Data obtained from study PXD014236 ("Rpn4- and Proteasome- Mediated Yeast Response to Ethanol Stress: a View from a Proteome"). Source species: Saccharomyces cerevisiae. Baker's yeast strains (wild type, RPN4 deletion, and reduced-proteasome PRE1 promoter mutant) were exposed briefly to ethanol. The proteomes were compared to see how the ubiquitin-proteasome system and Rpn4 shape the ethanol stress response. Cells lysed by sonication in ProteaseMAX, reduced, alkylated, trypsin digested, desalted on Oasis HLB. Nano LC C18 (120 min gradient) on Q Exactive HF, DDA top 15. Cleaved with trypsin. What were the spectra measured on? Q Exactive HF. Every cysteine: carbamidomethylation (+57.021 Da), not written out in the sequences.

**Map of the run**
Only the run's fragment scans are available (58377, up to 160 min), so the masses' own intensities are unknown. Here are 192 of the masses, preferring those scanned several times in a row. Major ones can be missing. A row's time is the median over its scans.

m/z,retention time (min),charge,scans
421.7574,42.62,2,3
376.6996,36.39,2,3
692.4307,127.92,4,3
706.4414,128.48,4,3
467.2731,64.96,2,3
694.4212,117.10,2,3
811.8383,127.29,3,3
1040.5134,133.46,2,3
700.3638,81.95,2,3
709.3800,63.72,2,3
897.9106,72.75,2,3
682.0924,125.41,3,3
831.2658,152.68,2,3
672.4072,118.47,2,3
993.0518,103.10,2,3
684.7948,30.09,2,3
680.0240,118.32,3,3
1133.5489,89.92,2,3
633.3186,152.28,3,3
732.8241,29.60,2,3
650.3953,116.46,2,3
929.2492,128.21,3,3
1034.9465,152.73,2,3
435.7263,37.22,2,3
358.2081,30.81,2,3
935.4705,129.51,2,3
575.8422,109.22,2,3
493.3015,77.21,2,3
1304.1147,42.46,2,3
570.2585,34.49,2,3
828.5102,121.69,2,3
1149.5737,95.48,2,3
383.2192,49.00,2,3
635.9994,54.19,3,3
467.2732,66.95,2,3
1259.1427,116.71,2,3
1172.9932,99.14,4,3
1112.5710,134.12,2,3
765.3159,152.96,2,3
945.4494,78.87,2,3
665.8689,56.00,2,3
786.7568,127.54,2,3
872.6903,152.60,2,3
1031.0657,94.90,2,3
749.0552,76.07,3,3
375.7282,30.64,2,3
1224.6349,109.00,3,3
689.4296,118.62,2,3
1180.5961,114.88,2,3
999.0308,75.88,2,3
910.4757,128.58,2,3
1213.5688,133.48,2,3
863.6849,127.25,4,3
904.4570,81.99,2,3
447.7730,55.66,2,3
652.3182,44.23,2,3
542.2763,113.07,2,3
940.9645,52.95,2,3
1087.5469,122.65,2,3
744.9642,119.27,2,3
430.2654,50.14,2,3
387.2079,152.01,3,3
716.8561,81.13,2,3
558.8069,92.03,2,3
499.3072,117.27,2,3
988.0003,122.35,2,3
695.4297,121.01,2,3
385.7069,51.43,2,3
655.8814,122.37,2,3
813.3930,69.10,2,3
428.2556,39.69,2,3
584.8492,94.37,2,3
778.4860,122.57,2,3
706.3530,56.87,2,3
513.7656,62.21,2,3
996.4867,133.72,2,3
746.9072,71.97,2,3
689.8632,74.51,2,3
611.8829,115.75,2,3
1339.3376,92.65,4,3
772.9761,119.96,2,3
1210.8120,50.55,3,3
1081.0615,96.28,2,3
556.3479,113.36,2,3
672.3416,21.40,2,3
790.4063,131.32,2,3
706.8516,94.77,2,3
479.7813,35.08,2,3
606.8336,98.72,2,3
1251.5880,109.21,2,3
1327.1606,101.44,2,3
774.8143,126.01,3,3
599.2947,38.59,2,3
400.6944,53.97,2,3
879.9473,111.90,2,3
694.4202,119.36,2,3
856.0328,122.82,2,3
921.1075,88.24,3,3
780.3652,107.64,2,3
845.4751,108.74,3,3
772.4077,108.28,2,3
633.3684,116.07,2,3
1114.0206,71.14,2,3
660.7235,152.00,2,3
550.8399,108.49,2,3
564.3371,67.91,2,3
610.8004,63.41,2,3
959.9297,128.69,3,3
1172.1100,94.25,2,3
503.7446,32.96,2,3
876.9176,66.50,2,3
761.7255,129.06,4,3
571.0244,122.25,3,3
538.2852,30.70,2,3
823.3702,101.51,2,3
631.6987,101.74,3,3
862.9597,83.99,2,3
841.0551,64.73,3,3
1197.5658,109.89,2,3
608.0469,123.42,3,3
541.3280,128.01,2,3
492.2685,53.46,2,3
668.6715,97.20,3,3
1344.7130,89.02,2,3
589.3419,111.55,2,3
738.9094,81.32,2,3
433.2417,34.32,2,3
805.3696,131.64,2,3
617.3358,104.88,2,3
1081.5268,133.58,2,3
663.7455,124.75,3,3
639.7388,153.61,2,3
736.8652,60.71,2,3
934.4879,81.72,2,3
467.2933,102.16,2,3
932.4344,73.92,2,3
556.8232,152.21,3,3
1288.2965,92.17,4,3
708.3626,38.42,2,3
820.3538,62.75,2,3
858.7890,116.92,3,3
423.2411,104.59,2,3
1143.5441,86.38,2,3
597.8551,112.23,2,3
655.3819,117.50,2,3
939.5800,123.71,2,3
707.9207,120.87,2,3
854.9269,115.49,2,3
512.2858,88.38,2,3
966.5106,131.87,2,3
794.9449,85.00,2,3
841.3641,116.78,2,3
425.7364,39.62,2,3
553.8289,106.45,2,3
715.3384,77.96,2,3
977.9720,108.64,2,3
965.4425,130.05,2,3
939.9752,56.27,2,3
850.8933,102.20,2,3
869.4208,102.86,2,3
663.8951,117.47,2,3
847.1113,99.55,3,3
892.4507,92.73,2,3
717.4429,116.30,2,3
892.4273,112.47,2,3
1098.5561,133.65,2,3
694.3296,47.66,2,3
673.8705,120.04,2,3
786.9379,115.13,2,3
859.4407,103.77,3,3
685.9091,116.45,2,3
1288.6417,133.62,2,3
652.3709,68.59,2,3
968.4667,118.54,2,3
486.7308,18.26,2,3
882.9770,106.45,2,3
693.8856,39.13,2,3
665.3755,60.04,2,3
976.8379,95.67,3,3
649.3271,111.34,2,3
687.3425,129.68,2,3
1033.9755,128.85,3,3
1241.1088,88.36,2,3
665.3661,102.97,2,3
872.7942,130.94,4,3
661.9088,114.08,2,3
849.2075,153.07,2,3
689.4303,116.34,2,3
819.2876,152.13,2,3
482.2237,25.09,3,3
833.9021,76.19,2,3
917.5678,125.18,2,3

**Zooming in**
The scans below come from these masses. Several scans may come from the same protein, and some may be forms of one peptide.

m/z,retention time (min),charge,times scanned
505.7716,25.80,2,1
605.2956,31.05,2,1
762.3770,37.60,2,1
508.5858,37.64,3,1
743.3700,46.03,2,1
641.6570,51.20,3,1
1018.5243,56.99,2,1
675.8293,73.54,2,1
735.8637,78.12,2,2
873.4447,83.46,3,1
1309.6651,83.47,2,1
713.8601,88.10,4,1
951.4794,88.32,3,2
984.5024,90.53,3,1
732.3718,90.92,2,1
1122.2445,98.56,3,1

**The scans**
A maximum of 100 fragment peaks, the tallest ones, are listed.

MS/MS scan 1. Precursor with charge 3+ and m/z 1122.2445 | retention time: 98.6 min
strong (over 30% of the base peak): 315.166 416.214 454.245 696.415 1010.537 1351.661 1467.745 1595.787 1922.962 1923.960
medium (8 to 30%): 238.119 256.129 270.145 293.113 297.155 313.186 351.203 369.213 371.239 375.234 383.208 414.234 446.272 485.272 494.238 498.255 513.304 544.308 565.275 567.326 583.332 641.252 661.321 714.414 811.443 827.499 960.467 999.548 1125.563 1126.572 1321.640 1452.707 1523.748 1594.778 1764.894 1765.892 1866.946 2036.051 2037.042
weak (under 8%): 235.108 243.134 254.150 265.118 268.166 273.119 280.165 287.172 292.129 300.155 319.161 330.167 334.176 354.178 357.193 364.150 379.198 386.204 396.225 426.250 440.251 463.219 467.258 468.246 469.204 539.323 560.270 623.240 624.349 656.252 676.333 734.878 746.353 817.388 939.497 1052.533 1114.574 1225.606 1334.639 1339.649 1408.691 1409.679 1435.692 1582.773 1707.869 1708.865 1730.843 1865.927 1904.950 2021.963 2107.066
Fragment annotation: 235.108 internal AY, 265.118 internal YE-CO, 270.145 internal ATP, 287.172 a3, 293.113 internal YE, 297.155 b3-H2O, 313.186 internal NVV, 315.166 b3, 334.176 internal VAY, 357.193 internal VWA, 364.150 internal AYE, 375.234 y3, 383.208 internal PVW, 396.225 b4-H2O, 414.234 b4, 446.272 y4, 454.245 internal PVWA, 463.219 internal VAYE, 494.238 internal QDIH, 513.304 b5, 567.326 internal PVWAI, 583.332 y5, 624.349 internal PVWAIG, 656.252 internal PEDAQD, 676.333 y12++, 696.415 y6, 811.443 y7, 939.497 y8, 1010.537 y9, 1125.563 y10, 1126.572 y10 13C, 1334.639 y12-NH3, 1351.661 y12, 1435.692 y13-NH3, 1452.707 y13, 1467.745 y28-NH3++, 1523.748 y14, 1594.778 y15, 1595.787 y15 13C, 1707.869 y16, 1764.894 y17, 1765.892 y17 13C, 1865.927 y18, 1904.950 y19-H2O, 1922.962 y19, 1923.960 y19 13C, 2036.051 y20, 2037.042 y20 13C, 2107.066 y21
Candidates:
1. TNVVVAYEPVWAIGTGLAATPEDAQDIHASIR (confident)

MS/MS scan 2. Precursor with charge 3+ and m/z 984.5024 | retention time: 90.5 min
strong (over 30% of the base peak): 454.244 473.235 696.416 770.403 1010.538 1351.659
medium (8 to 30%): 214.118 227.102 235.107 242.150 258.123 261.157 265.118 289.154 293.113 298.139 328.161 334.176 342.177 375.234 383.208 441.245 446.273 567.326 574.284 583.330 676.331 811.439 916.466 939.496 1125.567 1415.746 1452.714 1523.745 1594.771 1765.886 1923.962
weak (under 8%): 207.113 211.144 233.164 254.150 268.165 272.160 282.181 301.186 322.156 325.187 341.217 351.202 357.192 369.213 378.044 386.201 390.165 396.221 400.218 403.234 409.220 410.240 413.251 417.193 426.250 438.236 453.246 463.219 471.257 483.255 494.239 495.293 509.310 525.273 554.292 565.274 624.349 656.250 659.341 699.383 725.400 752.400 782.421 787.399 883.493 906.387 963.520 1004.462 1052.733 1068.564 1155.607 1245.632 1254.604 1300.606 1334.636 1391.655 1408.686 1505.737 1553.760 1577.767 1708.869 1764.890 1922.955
Relative to scan 1, the neutral mass is about 413.23 Da lighter. Shared peaks include that scan's y10, y12, y12++, y13, y14, y15, y17 and y19.
Fragment annotation: 207.113 internal AY-CO, 227.102 internal EP, 235.107 internal AY, 242.150 internal AIG, 254.150 internal IGT-H2O, 258.123 internal WA, 265.118 internal YE-CO, 272.160 internal IGT, 293.113 internal YE, 334.176 b3, 357.192 internal VWA, 375.234 y3, 383.208 internal PVW, 390.165 internal YEP, 409.220 internal IHAS, 446.273 y4, 454.244 internal PVWA, 463.219 b4, 494.239 internal QDIH, 567.326 internal PVWAI, 583.330 y5, 624.349 internal PVWAIG, 656.250 internal PEDAQD, 659.341 b6, 676.331 y12++, 696.416 y6, 811.439 y7, 916.466 b8, 939.496 y8, 1010.538 y9, 1125.567 y10, 1254.604 y11, 1334.636 y12-NH3, 1351.659 y12, 1452.714 y13, 1505.737 y14-H2O, 1523.745 y14, 1577.767 y15-NH3, 1594.771 y15, 1764.890 y17, 1922.955 y19, 1923.962 b19-H2O
Candidates:
1. VAYEPVWAIGTGLAATPEDAQDIHASIR (confident)

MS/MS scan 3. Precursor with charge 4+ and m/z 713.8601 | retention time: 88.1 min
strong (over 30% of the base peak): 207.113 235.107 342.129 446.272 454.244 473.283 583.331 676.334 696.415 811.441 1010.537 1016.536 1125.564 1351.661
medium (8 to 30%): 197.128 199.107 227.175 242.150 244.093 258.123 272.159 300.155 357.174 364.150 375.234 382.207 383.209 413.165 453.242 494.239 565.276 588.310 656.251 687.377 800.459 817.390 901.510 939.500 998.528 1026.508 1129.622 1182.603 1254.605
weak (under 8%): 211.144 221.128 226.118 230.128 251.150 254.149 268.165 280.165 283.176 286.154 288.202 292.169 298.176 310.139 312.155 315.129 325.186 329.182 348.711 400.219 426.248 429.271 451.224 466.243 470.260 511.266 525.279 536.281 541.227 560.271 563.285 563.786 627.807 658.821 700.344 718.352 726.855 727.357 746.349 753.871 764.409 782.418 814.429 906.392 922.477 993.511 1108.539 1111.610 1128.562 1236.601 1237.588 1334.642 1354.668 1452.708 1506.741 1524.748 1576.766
Relative to scan 2, the neutral mass is about 99.07 Da lighter. Recurring here: scan 2's y7, y8, y9, y10, y11, y12, y12++ and y13. Shifted by that mass: scan 2's b3 to 235.107 (b2 here), b4 to 364.150 (b3 here), b6 to 560.271 (b5 here), b8 to 817.390 (b7 here).
Fragment annotation: 197.128 internal PV, 199.107 internal TP, 207.113 a2, 230.128 internal WA-CO, 235.107 b2, 242.150 internal AIG, 244.093 internal QD, 251.150 internal IH, 254.149 internal IGT-H2O, 258.123 internal WA, 272.159 internal IGT, 286.154 internal VW, 288.202 y2, 292.169 y5++, 315.129 internal DAQ, 329.182 internal IGTG, 342.129 internal PED, 348.711 y6++, 357.174 internal QDI, 364.150 b3, 375.234 y3, 383.209 internal PVW, 413.165 internal PEDA, 446.272 y4, 451.224 y12+++, 454.244 internal PVWA, 541.227 internal PEDAQ, 560.271 b5, 563.285 y10++, 563.786 y10++ 13C, 583.331 y5, 627.807 y11++, 656.251 internal PEDAQD, 676.334 y12++, 696.415 y6, 718.352 a6, 726.855 y13++, 727.357 y13++ 13C, 746.349 b6, 811.441 y7, 817.390 b7, 922.477 y8-NH3, 939.500 y8, 993.511 y9-NH3, 1010.537 y9, 1108.539 y10-NH3, 1125.564 y10, 1236.601 y11-H2O, 1237.588 y11-NH3, 1254.605 y11, 1334.642 y12-NH3, 1351.661 y12, 1452.708 y13, 1576.766 y15-H2O
Candidates:
1. AYEPVWAIGTGLAATPEDAQDIHASIR (confident)

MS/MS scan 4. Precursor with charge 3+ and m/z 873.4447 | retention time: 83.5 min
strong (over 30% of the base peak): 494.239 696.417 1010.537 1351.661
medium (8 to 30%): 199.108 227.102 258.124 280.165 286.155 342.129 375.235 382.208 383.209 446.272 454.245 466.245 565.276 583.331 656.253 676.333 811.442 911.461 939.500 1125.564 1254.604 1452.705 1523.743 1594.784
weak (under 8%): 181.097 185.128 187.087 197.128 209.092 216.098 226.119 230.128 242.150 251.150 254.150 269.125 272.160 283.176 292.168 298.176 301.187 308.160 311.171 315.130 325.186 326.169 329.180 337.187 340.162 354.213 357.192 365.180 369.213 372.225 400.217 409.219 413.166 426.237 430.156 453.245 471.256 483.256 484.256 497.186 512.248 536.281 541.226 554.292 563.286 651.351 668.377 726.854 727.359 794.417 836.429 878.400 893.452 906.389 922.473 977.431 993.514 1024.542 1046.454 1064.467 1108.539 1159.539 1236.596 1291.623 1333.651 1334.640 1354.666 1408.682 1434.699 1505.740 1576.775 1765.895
Relative to scan 3, the neutral mass is about 234.10 Da lighter. The peaks in common include that scan's y9, y10, y10++, y11, y12, y12++, y13 and y13++. Shifted by that mass: that scan's b5 to 326.169 (b3 here), b6 to 512.248 (b4 here).
Fragment annotation: 185.128 internal AI, 197.128 internal PV, 199.108 a2, 209.092 b2-H2O, 216.098 internal GTG, 227.102 b2, 230.128 internal WA-CO, 242.150 internal AIG, 251.150 internal IH, 254.150 internal IGT-H2O, 258.124 internal WA, 272.160 internal IGT, 286.155 internal VW, 292.168 y5++, 298.176 a3, 308.160 b3-H2O, 315.130 internal DAQ, 326.169 b3, 329.180 internal IGTG, 342.129 internal PED, 357.192 internal VWA, 375.235 y3, 383.209 internal PVW, 409.219 internal IHAS, 413.166 internal PEDA, 430.156 internal DAQD, 446.272 y4, 454.245 internal PVWA, 484.256 a4, 494.239 b4-H2O, 512.248 b4, 541.226 internal PEDAQ, 563.286 y10++, 565.276 b5-H2O, 583.331 y5, 656.253 internal PEDAQD, 676.333 y12++, 696.417 y6, 726.854 y13++, 727.359 y13++ 13C, 794.417 y7-NH3, 811.442 y7, 836.429 b8-H2O, 893.452 b9-H2O, 911.461 b9, 922.473 y8-NH3, 939.500 y8, 993.514 y9-NH3, 1010.537 y9, 1024.542 b10, 1108.539 y10-NH3, 1125.564 y10, 1236.596 y11-H2O, 1254.604 y11, 1333.651 y12-H2O, 1334.640 y12-NH3, 1351.661 y12, 1434.699 y13-H2O, 1452.705 y13, 1505.740 y14-H2O, 1523.743 y14, 1576.775 y15-H2O, 1594.784 y15
Candidates:
1. EPVWAIGTGLAATPEDAQDIHASIR (confident)

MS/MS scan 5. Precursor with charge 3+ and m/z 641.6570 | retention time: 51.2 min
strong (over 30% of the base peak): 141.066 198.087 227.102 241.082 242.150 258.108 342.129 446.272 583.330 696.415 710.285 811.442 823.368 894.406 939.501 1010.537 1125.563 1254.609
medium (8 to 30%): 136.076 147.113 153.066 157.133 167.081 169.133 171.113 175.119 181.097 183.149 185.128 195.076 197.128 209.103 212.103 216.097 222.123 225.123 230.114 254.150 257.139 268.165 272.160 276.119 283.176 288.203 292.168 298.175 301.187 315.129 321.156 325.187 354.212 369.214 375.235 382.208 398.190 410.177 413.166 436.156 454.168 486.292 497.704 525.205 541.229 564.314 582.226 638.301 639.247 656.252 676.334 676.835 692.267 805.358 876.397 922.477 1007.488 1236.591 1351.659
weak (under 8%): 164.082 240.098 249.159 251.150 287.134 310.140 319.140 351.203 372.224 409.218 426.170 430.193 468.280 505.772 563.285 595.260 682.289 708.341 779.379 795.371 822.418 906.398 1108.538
Relative to scan 4, the neutral mass is about 695.36 Da lighter. Recurring here: that scan's y7, y8, y9, y10, y10++, y11, y12 and y12++. Moved by the same mass: that scan's b9 to 216.097 (b3 here).
Fragment annotation: 141.066 b2-H2O, 175.119 y1, 198.087 b3-H2O, 216.097 b3, 242.150 internal GLA, 254.150 internal TGL-H2O, 272.160 internal TGL, 288.203 y2, 292.168 y5++, 315.129 internal DAQ, 342.129 internal PED, 375.235 y3, 382.208 b5-H2O, 409.218 internal IHAS, 413.166 internal PEDA, 446.272 y4, 505.772 y9++, 541.229 internal PEDAQ, 563.285 y10++, 583.330 y5, 656.252 internal PEDAQD, 676.334 y12++, 676.835 y12++ 13C, 696.415 y6, 811.442 y7, 922.477 y8-NH3, 939.501 y8, 1010.537 y9, 1108.538 y10-NH3, 1125.563 y10, 1236.591 y11-H2O, 1254.609 y11, 1351.659 y12
Candidates:
1. GTGLAATPEDAQDIHASIR (confident)

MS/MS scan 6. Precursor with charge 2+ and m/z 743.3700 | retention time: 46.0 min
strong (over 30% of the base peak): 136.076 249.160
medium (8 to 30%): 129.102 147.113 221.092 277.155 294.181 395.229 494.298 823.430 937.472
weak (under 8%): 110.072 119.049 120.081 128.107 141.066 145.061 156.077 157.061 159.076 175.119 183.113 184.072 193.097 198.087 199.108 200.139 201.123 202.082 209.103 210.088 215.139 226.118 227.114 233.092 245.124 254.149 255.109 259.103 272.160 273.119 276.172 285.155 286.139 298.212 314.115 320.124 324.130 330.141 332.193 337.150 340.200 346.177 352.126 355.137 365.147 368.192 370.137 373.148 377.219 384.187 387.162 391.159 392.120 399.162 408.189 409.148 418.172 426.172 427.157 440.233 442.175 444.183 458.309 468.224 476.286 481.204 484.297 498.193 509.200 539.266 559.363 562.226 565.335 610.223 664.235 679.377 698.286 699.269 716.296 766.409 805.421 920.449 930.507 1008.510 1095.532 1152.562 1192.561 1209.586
Fragment annotation: 120.081 F immonium, 129.102 y1-H2O, 136.076 Y immonium, 141.066 internal SA-H2O, 145.061 internal GS, 147.113 y1, 159.076 internal SA, 183.113 internal VT-H2O, 184.072 internal SN-H2O, 193.097 internal YG-CO, 201.123 internal VT, 202.082 internal SN, 221.092 internal YG, 249.160 a2, 254.149 internal AVT-H2O, 255.109 internal SAN-H2O, 259.103 internal NGS, 272.160 internal AVT, 273.119 internal SAN, 276.172 y2-H2O, 277.155 b2, 285.155 internal NAV, 294.181 y2, 330.141 internal GSAN, 365.147 internal YGGS, 373.148 internal NGSN, 377.219 y3-H2O, 395.229 y3, 476.286 y4-H2O, 494.298 y4, 539.266 y11-H2O++, 565.335 y5, 679.377 y6, 766.409 y7, 805.421 y8-H2O, 823.430 y8, 920.449 y9-NH3, 937.472 y9, 1008.510 y10, 1152.562 y12, 1192.561 b13, 1209.586 y13
Candidates:
1. LYGGSANGSNAVTFK (confident)

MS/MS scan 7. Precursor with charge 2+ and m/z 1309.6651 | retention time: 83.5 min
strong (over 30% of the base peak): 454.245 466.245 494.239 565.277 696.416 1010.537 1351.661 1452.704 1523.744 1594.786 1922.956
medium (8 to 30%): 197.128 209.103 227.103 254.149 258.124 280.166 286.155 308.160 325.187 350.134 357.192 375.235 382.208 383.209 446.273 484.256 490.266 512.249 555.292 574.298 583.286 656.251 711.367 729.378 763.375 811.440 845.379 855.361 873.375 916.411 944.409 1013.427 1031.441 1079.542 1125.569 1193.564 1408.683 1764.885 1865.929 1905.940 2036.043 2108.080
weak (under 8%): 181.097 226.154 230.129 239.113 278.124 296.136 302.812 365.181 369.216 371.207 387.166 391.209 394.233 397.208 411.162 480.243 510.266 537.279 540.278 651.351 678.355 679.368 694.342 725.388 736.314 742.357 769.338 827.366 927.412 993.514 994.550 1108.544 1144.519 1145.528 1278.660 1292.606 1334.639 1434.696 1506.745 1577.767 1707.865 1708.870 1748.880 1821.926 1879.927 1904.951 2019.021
The same neutral mass as scan 4, in a different charge state and at about the same time. Recurring here: that scan's y6, y7, y9, y10, y12, y13, y14 and y15.
Fragment annotation: 197.128 internal PV, 209.103 internal HA, 227.103 b2, 230.129 internal WA-CO, 258.124 internal WA, 278.124 internal HAS-H2O, 286.155 internal VW, 296.136 internal HAS, 308.160 b3-H2O, 357.192 internal VWA, 371.207 internal WAI, 375.235 y3, 383.209 internal PVW, 446.273 y4, 454.245 internal PVWA, 484.256 a4, 494.239 b4-H2O, 512.249 b4, 555.292 a5, 565.277 b5-H2O, 583.286 b5, 656.251 internal PEDAQD, 678.355 b6-H2O, 696.416 y6, 811.440 y7, 993.514 y9-NH3, 1010.537 y9, 1108.544 y10-NH3, 1125.569 y10, 1334.639 y12-NH3, 1351.661 y12, 1434.696 y13-H2O, 1452.704 y13, 1523.744 y14, 1577.767 y15-NH3, 1594.786 y15, 1707.865 y16, 1708.870 y16 13C, 1764.885 y17, 1865.929 y18, 1904.951 y19-H2O, 1905.940 y19-NH3, 1922.956 y19, 2019.021 y20-NH3, 2036.043 y20
Candidates:
1. EPVWAIGTGLAATPEDAQDIHASIR (confident)

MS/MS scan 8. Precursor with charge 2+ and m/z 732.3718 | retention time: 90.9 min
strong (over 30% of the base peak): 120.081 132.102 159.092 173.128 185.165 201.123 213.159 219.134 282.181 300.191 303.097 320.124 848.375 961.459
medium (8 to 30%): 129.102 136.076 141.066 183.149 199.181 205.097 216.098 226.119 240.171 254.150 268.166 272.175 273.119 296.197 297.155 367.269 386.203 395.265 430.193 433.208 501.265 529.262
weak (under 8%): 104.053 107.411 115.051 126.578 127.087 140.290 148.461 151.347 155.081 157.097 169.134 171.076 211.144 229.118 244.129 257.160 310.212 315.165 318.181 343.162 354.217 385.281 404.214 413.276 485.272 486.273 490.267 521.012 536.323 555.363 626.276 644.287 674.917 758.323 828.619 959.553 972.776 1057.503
Fragment annotation: 120.081 F immonium, 132.102 y1, 201.123 y2-H2O, 216.098 internal GAS, 219.134 y2, 226.119 b2-H2O, 244.129 b2, 273.119 internal GGAS, 297.155 b3-H2O, 315.165 b3, 318.181 internal GFL, 320.124 internal DGF, 386.203 y5-H2O, 404.214 y5, 430.193 b4, 433.208 internal DGFL, 485.272 y6-H2O, 501.265 a5, 529.262 b5, 626.276 b6-H2O, 644.287 b6, 848.375 b8, 961.459 b9
Candidates:
1. DKADVDGFLVGGASL (confident)

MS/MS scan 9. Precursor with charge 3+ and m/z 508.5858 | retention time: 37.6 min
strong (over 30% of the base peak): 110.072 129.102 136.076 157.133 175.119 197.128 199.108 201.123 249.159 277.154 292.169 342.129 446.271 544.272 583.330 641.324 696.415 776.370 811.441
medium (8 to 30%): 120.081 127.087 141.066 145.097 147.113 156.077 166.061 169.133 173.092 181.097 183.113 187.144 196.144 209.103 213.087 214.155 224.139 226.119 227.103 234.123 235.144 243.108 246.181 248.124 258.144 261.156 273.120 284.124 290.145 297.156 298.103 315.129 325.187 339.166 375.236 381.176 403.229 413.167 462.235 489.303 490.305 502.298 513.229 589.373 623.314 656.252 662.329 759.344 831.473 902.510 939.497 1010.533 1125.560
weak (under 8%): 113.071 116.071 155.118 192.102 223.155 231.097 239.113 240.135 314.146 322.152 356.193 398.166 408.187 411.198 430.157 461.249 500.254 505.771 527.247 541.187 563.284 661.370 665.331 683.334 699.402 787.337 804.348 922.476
Compared with scan 5, this peptide measures about 399.21 Da lighter. Shared peaks include that scan's y5++, y6, y7, y8, y9, y9++, y10 and y10++.
Fragment annotation: 110.072 H immonium, 145.097 a2, 173.092 b2, 175.119 y1, 292.169 y5++, 315.129 internal DAQ, 342.129 internal PED, 375.236 y3, 381.176 b4-H2O, 413.167 internal PEDA, 430.157 internal DAQD, 446.271 y4, 461.249 y8-H2O++, 505.771 y9++, 563.284 y10++, 583.330 y5, 656.252 internal PEDAQD, 696.415 y6, 811.441 y7, 922.476 y8-NH3, 939.497 y8, 1010.533 y9, 1125.560 y10
Candidates:
1. ATPEDAQDIHASIR (confident)

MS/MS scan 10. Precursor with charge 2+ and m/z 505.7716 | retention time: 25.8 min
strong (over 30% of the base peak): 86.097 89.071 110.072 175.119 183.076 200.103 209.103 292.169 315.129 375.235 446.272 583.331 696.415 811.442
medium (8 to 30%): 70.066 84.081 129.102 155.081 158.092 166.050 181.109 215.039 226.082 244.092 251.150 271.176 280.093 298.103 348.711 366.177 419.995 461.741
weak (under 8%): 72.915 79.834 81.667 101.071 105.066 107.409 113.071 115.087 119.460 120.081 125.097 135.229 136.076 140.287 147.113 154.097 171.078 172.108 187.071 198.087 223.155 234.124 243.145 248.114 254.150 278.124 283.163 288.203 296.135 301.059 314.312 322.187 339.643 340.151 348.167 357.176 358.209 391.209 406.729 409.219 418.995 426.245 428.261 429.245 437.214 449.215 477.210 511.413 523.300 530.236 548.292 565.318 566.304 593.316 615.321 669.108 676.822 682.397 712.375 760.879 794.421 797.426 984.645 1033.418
Relative to scan 9, this peptide measures about 513.21 Da lighter. Recurring here: that scan's y1, y3, y4, y5, y5++, y6 and y7.
Fragment annotation: 86.097 L/I immonium, 101.071 Q immonium, 110.072 H immonium, 158.092 y1-NH3, 172.108 a2, 175.119 y1, 181.109 internal HA-CO, 183.076 b2-NH3, 200.103 b2, 209.103 internal HA, 223.155 internal IH-CO, 244.092 internal QD, 251.150 internal IH, 271.176 y2-NH3, 278.124 internal HAS-H2O, 283.163 y5-H2O++, 288.203 y2, 292.169 y5++, 296.135 internal HAS, 298.103 b3-NH3, 315.129 b3, 322.187 internal IHA, 348.711 y6++, 357.176 internal QDI, 358.209 y3-NH3, 366.177 internal DIH, 375.235 y3, 409.219 internal IHAS, 428.261 y4-H2O, 429.245 y4-NH3, 437.214 internal DIHA, 446.272 y4, 461.741 y8-NH3++, 565.318 y5-H2O, 566.304 y5-NH3, 583.331 y5, 696.415 y6, 794.421 y7-NH3, 811.442 y7
Candidates:
1. AQDIHASIR (confident)

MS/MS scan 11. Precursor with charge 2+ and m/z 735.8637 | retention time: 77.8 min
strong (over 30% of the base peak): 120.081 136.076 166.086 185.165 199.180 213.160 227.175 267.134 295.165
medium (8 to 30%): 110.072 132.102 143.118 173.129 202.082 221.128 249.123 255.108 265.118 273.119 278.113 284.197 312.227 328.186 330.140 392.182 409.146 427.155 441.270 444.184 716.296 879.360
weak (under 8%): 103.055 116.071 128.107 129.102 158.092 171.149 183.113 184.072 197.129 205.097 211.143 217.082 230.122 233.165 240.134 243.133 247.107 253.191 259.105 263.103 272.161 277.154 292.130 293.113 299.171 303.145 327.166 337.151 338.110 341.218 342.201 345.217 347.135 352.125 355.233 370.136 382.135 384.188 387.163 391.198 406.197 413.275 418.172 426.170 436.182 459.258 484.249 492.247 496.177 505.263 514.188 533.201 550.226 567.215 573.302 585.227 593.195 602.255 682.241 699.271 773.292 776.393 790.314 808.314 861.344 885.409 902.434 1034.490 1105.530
Fragment annotation: 120.081 F immonium, 136.076 Y immonium, 166.086 y1, 184.072 internal SN-H2O, 199.180 a2, 202.082 internal SN, 227.175 b2, 249.123 y2-H2O, 255.108 internal SAN-H2O, 259.105 internal NGS, 267.134 y2, 272.161 internal AVT, 273.119 internal SAN, 277.154 internal LY, 278.113 internal YGG, 330.140 internal GSAN, 391.198 internal LYGG, 573.302 b6-H2O, 776.393 b8, 902.434 b10-H2O, 1034.490 b11, 1105.530 b12
Candidates:
1. ILYGGSANGSNAVTF (leaning)

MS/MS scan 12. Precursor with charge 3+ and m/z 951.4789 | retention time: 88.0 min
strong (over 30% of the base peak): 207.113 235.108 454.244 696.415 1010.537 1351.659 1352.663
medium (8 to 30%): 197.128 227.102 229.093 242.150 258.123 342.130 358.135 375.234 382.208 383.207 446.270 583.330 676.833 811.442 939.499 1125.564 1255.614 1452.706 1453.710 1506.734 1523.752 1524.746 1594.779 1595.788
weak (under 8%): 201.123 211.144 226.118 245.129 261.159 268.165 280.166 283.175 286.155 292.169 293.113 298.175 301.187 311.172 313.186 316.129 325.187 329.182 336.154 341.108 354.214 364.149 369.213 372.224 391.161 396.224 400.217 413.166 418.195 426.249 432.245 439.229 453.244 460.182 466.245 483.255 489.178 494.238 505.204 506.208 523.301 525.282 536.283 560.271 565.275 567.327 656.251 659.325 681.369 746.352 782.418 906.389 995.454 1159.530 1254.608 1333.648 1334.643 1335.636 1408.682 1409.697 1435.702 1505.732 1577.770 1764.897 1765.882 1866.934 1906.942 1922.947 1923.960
Same neutral mass as scan 3, in a different charge state and at about the same time. Recurring here: scan 3's y6, y7, y8, y9, y10, y11, y12 and y13.
Fragment annotation: 197.128 internal PV, 201.123 internal SI, 207.113 a2, 227.102 internal EP, 235.108 b2, 242.150 internal AIG, 258.123 internal WA, 286.155 internal VW, 292.169 y5++, 293.113 internal YE, 313.186 internal GLAA, 329.182 internal IGTG, 336.154 a3, 342.130 internal PED, 364.149 b3, 375.234 y3, 383.207 internal PVW, 413.166 internal PEDA, 446.270 y4, 454.244 internal PVWA, 494.238 internal QDIH, 560.271 b5, 567.327 internal PVWAI, 583.330 y5, 656.251 internal PEDAQD, 696.415 y6, 746.352 b6, 811.442 y7, 939.499 y8, 1010.537 y9, 1125.564 y10, 1254.608 y11, 1255.614 y11 13C, 1333.648 y12-H2O, 1334.643 y12-NH3, 1335.636 y12-NH3 13C, 1351.659 y12, 1352.663 y12 13C, 1452.706 y13, 1453.710 y13 13C, 1505.732 y14-H2O, 1506.734 y14-H2O 13C, 1523.752 y14, 1524.746 y14 13C, 1594.779 y15, 1595.788 y15 13C, 1764.897 y17, 1922.947 y19
Candidates:
1. AYEPVWAIGTGLAATPEDAQDIHASIR (confident)

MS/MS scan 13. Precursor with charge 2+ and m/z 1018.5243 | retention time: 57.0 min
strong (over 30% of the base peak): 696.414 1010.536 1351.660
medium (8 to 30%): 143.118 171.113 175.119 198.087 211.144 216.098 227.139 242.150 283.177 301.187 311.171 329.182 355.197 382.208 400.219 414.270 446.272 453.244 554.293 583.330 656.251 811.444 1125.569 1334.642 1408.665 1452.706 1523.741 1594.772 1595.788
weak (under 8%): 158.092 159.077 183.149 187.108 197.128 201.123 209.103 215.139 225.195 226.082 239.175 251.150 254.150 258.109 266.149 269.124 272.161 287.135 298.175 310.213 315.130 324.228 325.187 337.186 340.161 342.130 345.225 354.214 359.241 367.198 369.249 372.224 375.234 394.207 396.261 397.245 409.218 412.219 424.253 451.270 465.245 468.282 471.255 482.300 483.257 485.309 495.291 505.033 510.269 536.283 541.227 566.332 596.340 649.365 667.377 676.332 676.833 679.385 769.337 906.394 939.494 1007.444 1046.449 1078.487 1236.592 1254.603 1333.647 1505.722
Compared with scan 5, the neutral mass is about 113.08 Da heavier. Shared peaks include that scan's y6, y7, y8, y9, y10, y11, y12 and y12++. Moved by the same mass: that scan's b3 to 329.182 (b4 here).
Fragment annotation: 143.118 a2, 158.092 y1-NH3, 159.077 internal GT, 171.113 b2, 175.119 y1, 198.087 internal GTG-H2O, 201.123 internal SI, 209.103 internal HA, 216.098 internal GTG, 242.150 internal GLA, 251.150 internal IH, 254.150 b3-H2O, 272.161 b3, 301.187 a4, 311.171 b4-H2O, 315.130 internal DAQ, 329.182 b4, 342.130 internal PED, 375.234 y3, 409.218 internal IHAS, 424.253 b5-H2O, 446.272 y4, 495.291 b6-H2O, 541.227 internal PEDAQ, 566.332 b7-H2O, 583.330 y5, 656.251 internal PEDAQD, 667.377 b8-H2O, 676.332 y12++, 676.833 y12++ 13C, 679.385 y6-NH3, 696.414 y6, 811.444 y7, 939.494 y8, 1010.536 y9, 1125.569 y10, 1236.592 y11-H2O, 1254.603 y11, 1333.647 y12-H2O, 1334.642 y12-NH3, 1351.660 y12, 1452.706 y13, 1505.722 y14-H2O, 1523.741 y14, 1594.772 y15, 1595.788 y15 13C
Candidates:
1. IGTGLAATPEDAQDIHASIR (confident)

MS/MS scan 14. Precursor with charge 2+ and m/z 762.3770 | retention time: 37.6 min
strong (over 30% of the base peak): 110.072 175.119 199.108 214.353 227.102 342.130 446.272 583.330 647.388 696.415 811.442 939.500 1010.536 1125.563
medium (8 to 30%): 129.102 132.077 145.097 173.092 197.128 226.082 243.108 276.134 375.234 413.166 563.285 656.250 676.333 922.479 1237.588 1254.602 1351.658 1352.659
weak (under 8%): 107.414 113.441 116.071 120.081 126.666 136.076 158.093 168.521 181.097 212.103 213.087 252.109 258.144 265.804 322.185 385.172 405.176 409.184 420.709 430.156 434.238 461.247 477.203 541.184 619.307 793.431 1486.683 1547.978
Same neutral mass as scan 9, at another charge and at about the same time. The peaks in common include scan 9's y4, y5, y6, y7, y8, y9, y10 and y10++.
Fragment annotation: 110.072 H immonium, 145.097 a2, 158.093 y1-NH3, 173.092 b2, 175.119 y1, 181.097 internal TP-H2O, 199.108 internal TP, 227.102 internal PE, 322.185 internal IHA, 342.130 internal PED, 375.234 y3, 413.166 internal PEDA, 430.156 internal DAQD, 446.272 y4, 461.247 y8-H2O++, 563.285 y10++, 583.330 y5, 656.250 internal PEDAQD, 676.333 y12++, 696.415 y6, 793.431 y7-H2O, 811.442 y7, 922.479 y8-NH3, 939.500 y8, 1010.536 y9, 1125.563 y10, 1237.588 y11-NH3, 1254.602 y11, 1351.658 y12
Candidates:
1. ATPEDAQDIHASIR (confident)

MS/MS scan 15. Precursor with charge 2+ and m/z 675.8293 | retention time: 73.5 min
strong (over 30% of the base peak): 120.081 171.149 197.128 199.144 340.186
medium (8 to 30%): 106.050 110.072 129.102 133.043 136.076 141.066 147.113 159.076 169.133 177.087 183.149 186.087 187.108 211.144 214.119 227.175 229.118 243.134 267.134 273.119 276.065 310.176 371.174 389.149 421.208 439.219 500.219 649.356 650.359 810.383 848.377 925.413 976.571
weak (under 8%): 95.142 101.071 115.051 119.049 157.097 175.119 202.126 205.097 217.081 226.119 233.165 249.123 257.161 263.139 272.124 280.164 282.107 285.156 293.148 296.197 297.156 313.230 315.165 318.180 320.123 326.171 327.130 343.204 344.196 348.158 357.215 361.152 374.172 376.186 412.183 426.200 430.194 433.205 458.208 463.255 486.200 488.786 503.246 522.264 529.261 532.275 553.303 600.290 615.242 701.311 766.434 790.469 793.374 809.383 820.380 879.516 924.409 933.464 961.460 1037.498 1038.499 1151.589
Against scan 8, this peptide measures about 113.09 Da lighter. The peaks in common include scan 8's b3, b4, b5, b8 and b9. Shifted by that mass: that scan's y2 to 106.050 (y1 here).
Fragment annotation: 106.050 y1, 120.081 F immonium, 159.076 y2-H2O, 177.087 y2, 226.119 b2-H2O, 273.119 y4-H2O, 297.156 b3-H2O, 315.165 b3, 412.183 b4-H2O, 430.194 b4, 529.261 b5, 650.359 y7, 701.311 b7, 820.380 a8, 848.377 b8, 933.464 a9, 961.460 b9
Candidates:
1. DKADVDGFLVGGAS (fairly confident)

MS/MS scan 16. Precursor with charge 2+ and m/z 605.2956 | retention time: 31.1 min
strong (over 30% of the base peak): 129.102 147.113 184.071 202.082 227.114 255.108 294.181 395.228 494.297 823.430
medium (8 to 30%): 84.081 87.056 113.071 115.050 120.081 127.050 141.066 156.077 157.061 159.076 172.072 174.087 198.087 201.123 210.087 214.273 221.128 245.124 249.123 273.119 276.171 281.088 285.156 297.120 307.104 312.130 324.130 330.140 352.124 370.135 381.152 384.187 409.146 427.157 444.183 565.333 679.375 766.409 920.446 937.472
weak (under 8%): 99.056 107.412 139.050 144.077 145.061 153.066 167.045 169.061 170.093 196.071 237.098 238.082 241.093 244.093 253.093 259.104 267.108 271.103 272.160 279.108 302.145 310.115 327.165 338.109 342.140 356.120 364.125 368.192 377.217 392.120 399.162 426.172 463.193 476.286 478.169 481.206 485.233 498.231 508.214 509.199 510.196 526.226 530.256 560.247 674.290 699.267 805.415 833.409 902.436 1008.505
Relative to scan 6, this peptide measures about 276.15 Da lighter. Shared peaks include that scan's y3, y4, y5, y6, y7, y8, y9 and y10.
Fragment annotation: 84.081 K-NH3 immonium, 87.056 a2, 115.050 b2, 120.081 F immonium, 127.050 internal GS-H2O, 129.102 y1-H2O, 141.066 internal SA-H2O, 144.077 internal NG-CO, 145.061 internal GS, 147.113 y1, 159.076 internal SA, 172.072 internal NG, 174.087 a3, 184.071 b3-H2O, 201.123 internal VT, 202.082 b3, 221.128 internal TF-CO, 241.093 internal NGS-H2O, 245.124 a4, 249.123 internal TF, 255.108 b4-H2O, 259.104 internal NGS, 272.160 internal AVT, 273.119 b4, 276.171 y2-H2O, 285.156 internal NAV, 294.181 y2, 330.140 internal GSAN, 370.135 b5-NH3, 377.217 y3-H2O, 395.228 y3, 426.172 b6-H2O, 427.157 b6-NH3, 444.183 b6, 476.286 y4-H2O, 494.297 y4, 565.333 y5, 679.375 y6, 699.267 b9-NH3, 766.409 y7, 805.415 y8-H2O, 823.430 y8, 920.446 y9-NH3, 937.472 y9, 1008.505 y10
Candidates:
1. GGSANGSNAVTFK (confident)

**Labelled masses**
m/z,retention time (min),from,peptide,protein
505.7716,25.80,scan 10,AQDIHASIR,TPI1
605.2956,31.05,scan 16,GGSANGSNAVTFK,TPI1
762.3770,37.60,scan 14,ATPEDAQDIHASIR,TPI1
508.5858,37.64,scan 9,ATPEDAQDIHASIR,TPI1
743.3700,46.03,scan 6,LYGGSANGSNAVTFK,TPI1
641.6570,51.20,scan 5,GTGLAATPEDAQDIHASIR,TPI1
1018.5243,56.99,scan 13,IGTGLAATPEDAQDIHASIR,TPI1
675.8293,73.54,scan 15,DKADVDGFLVGGAS,TPI1
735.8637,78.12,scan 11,ILYGGSANGSNAVTF (uncertain),"TPI1, if the peptide is right"
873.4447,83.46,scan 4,EPVWAIGTGLAATPEDAQDIHASIR,TPI1
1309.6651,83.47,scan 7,EPVWAIGTGLAATPEDAQDIHASIR,TPI1
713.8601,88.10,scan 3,AYEPVWAIGTGLAATPEDAQDIHASIR,TPI1
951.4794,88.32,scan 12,AYEPVWAIGTGLAATPEDAQDIHASIR,TPI1
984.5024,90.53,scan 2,VAYEPVWAIGTGLAATPEDAQDIHASIR,TPI1
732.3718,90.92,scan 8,DKADVDGFLVGGASL,TPI1
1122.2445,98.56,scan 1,TNVVVAYEPVWAIGTGLAATPEDAQDIHASIR,TPI1

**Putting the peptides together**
- Scans 1, 2, 3, 4, 5, 6, 7, 8, 9, 10, 12, 13, 14, 15 and 16: 12 peptides of Triosephosphate isomerase (TPI1, P00942). These scans cover residues 158-189 and 207-236 of its 248 residues. Scan 11 may belong here too.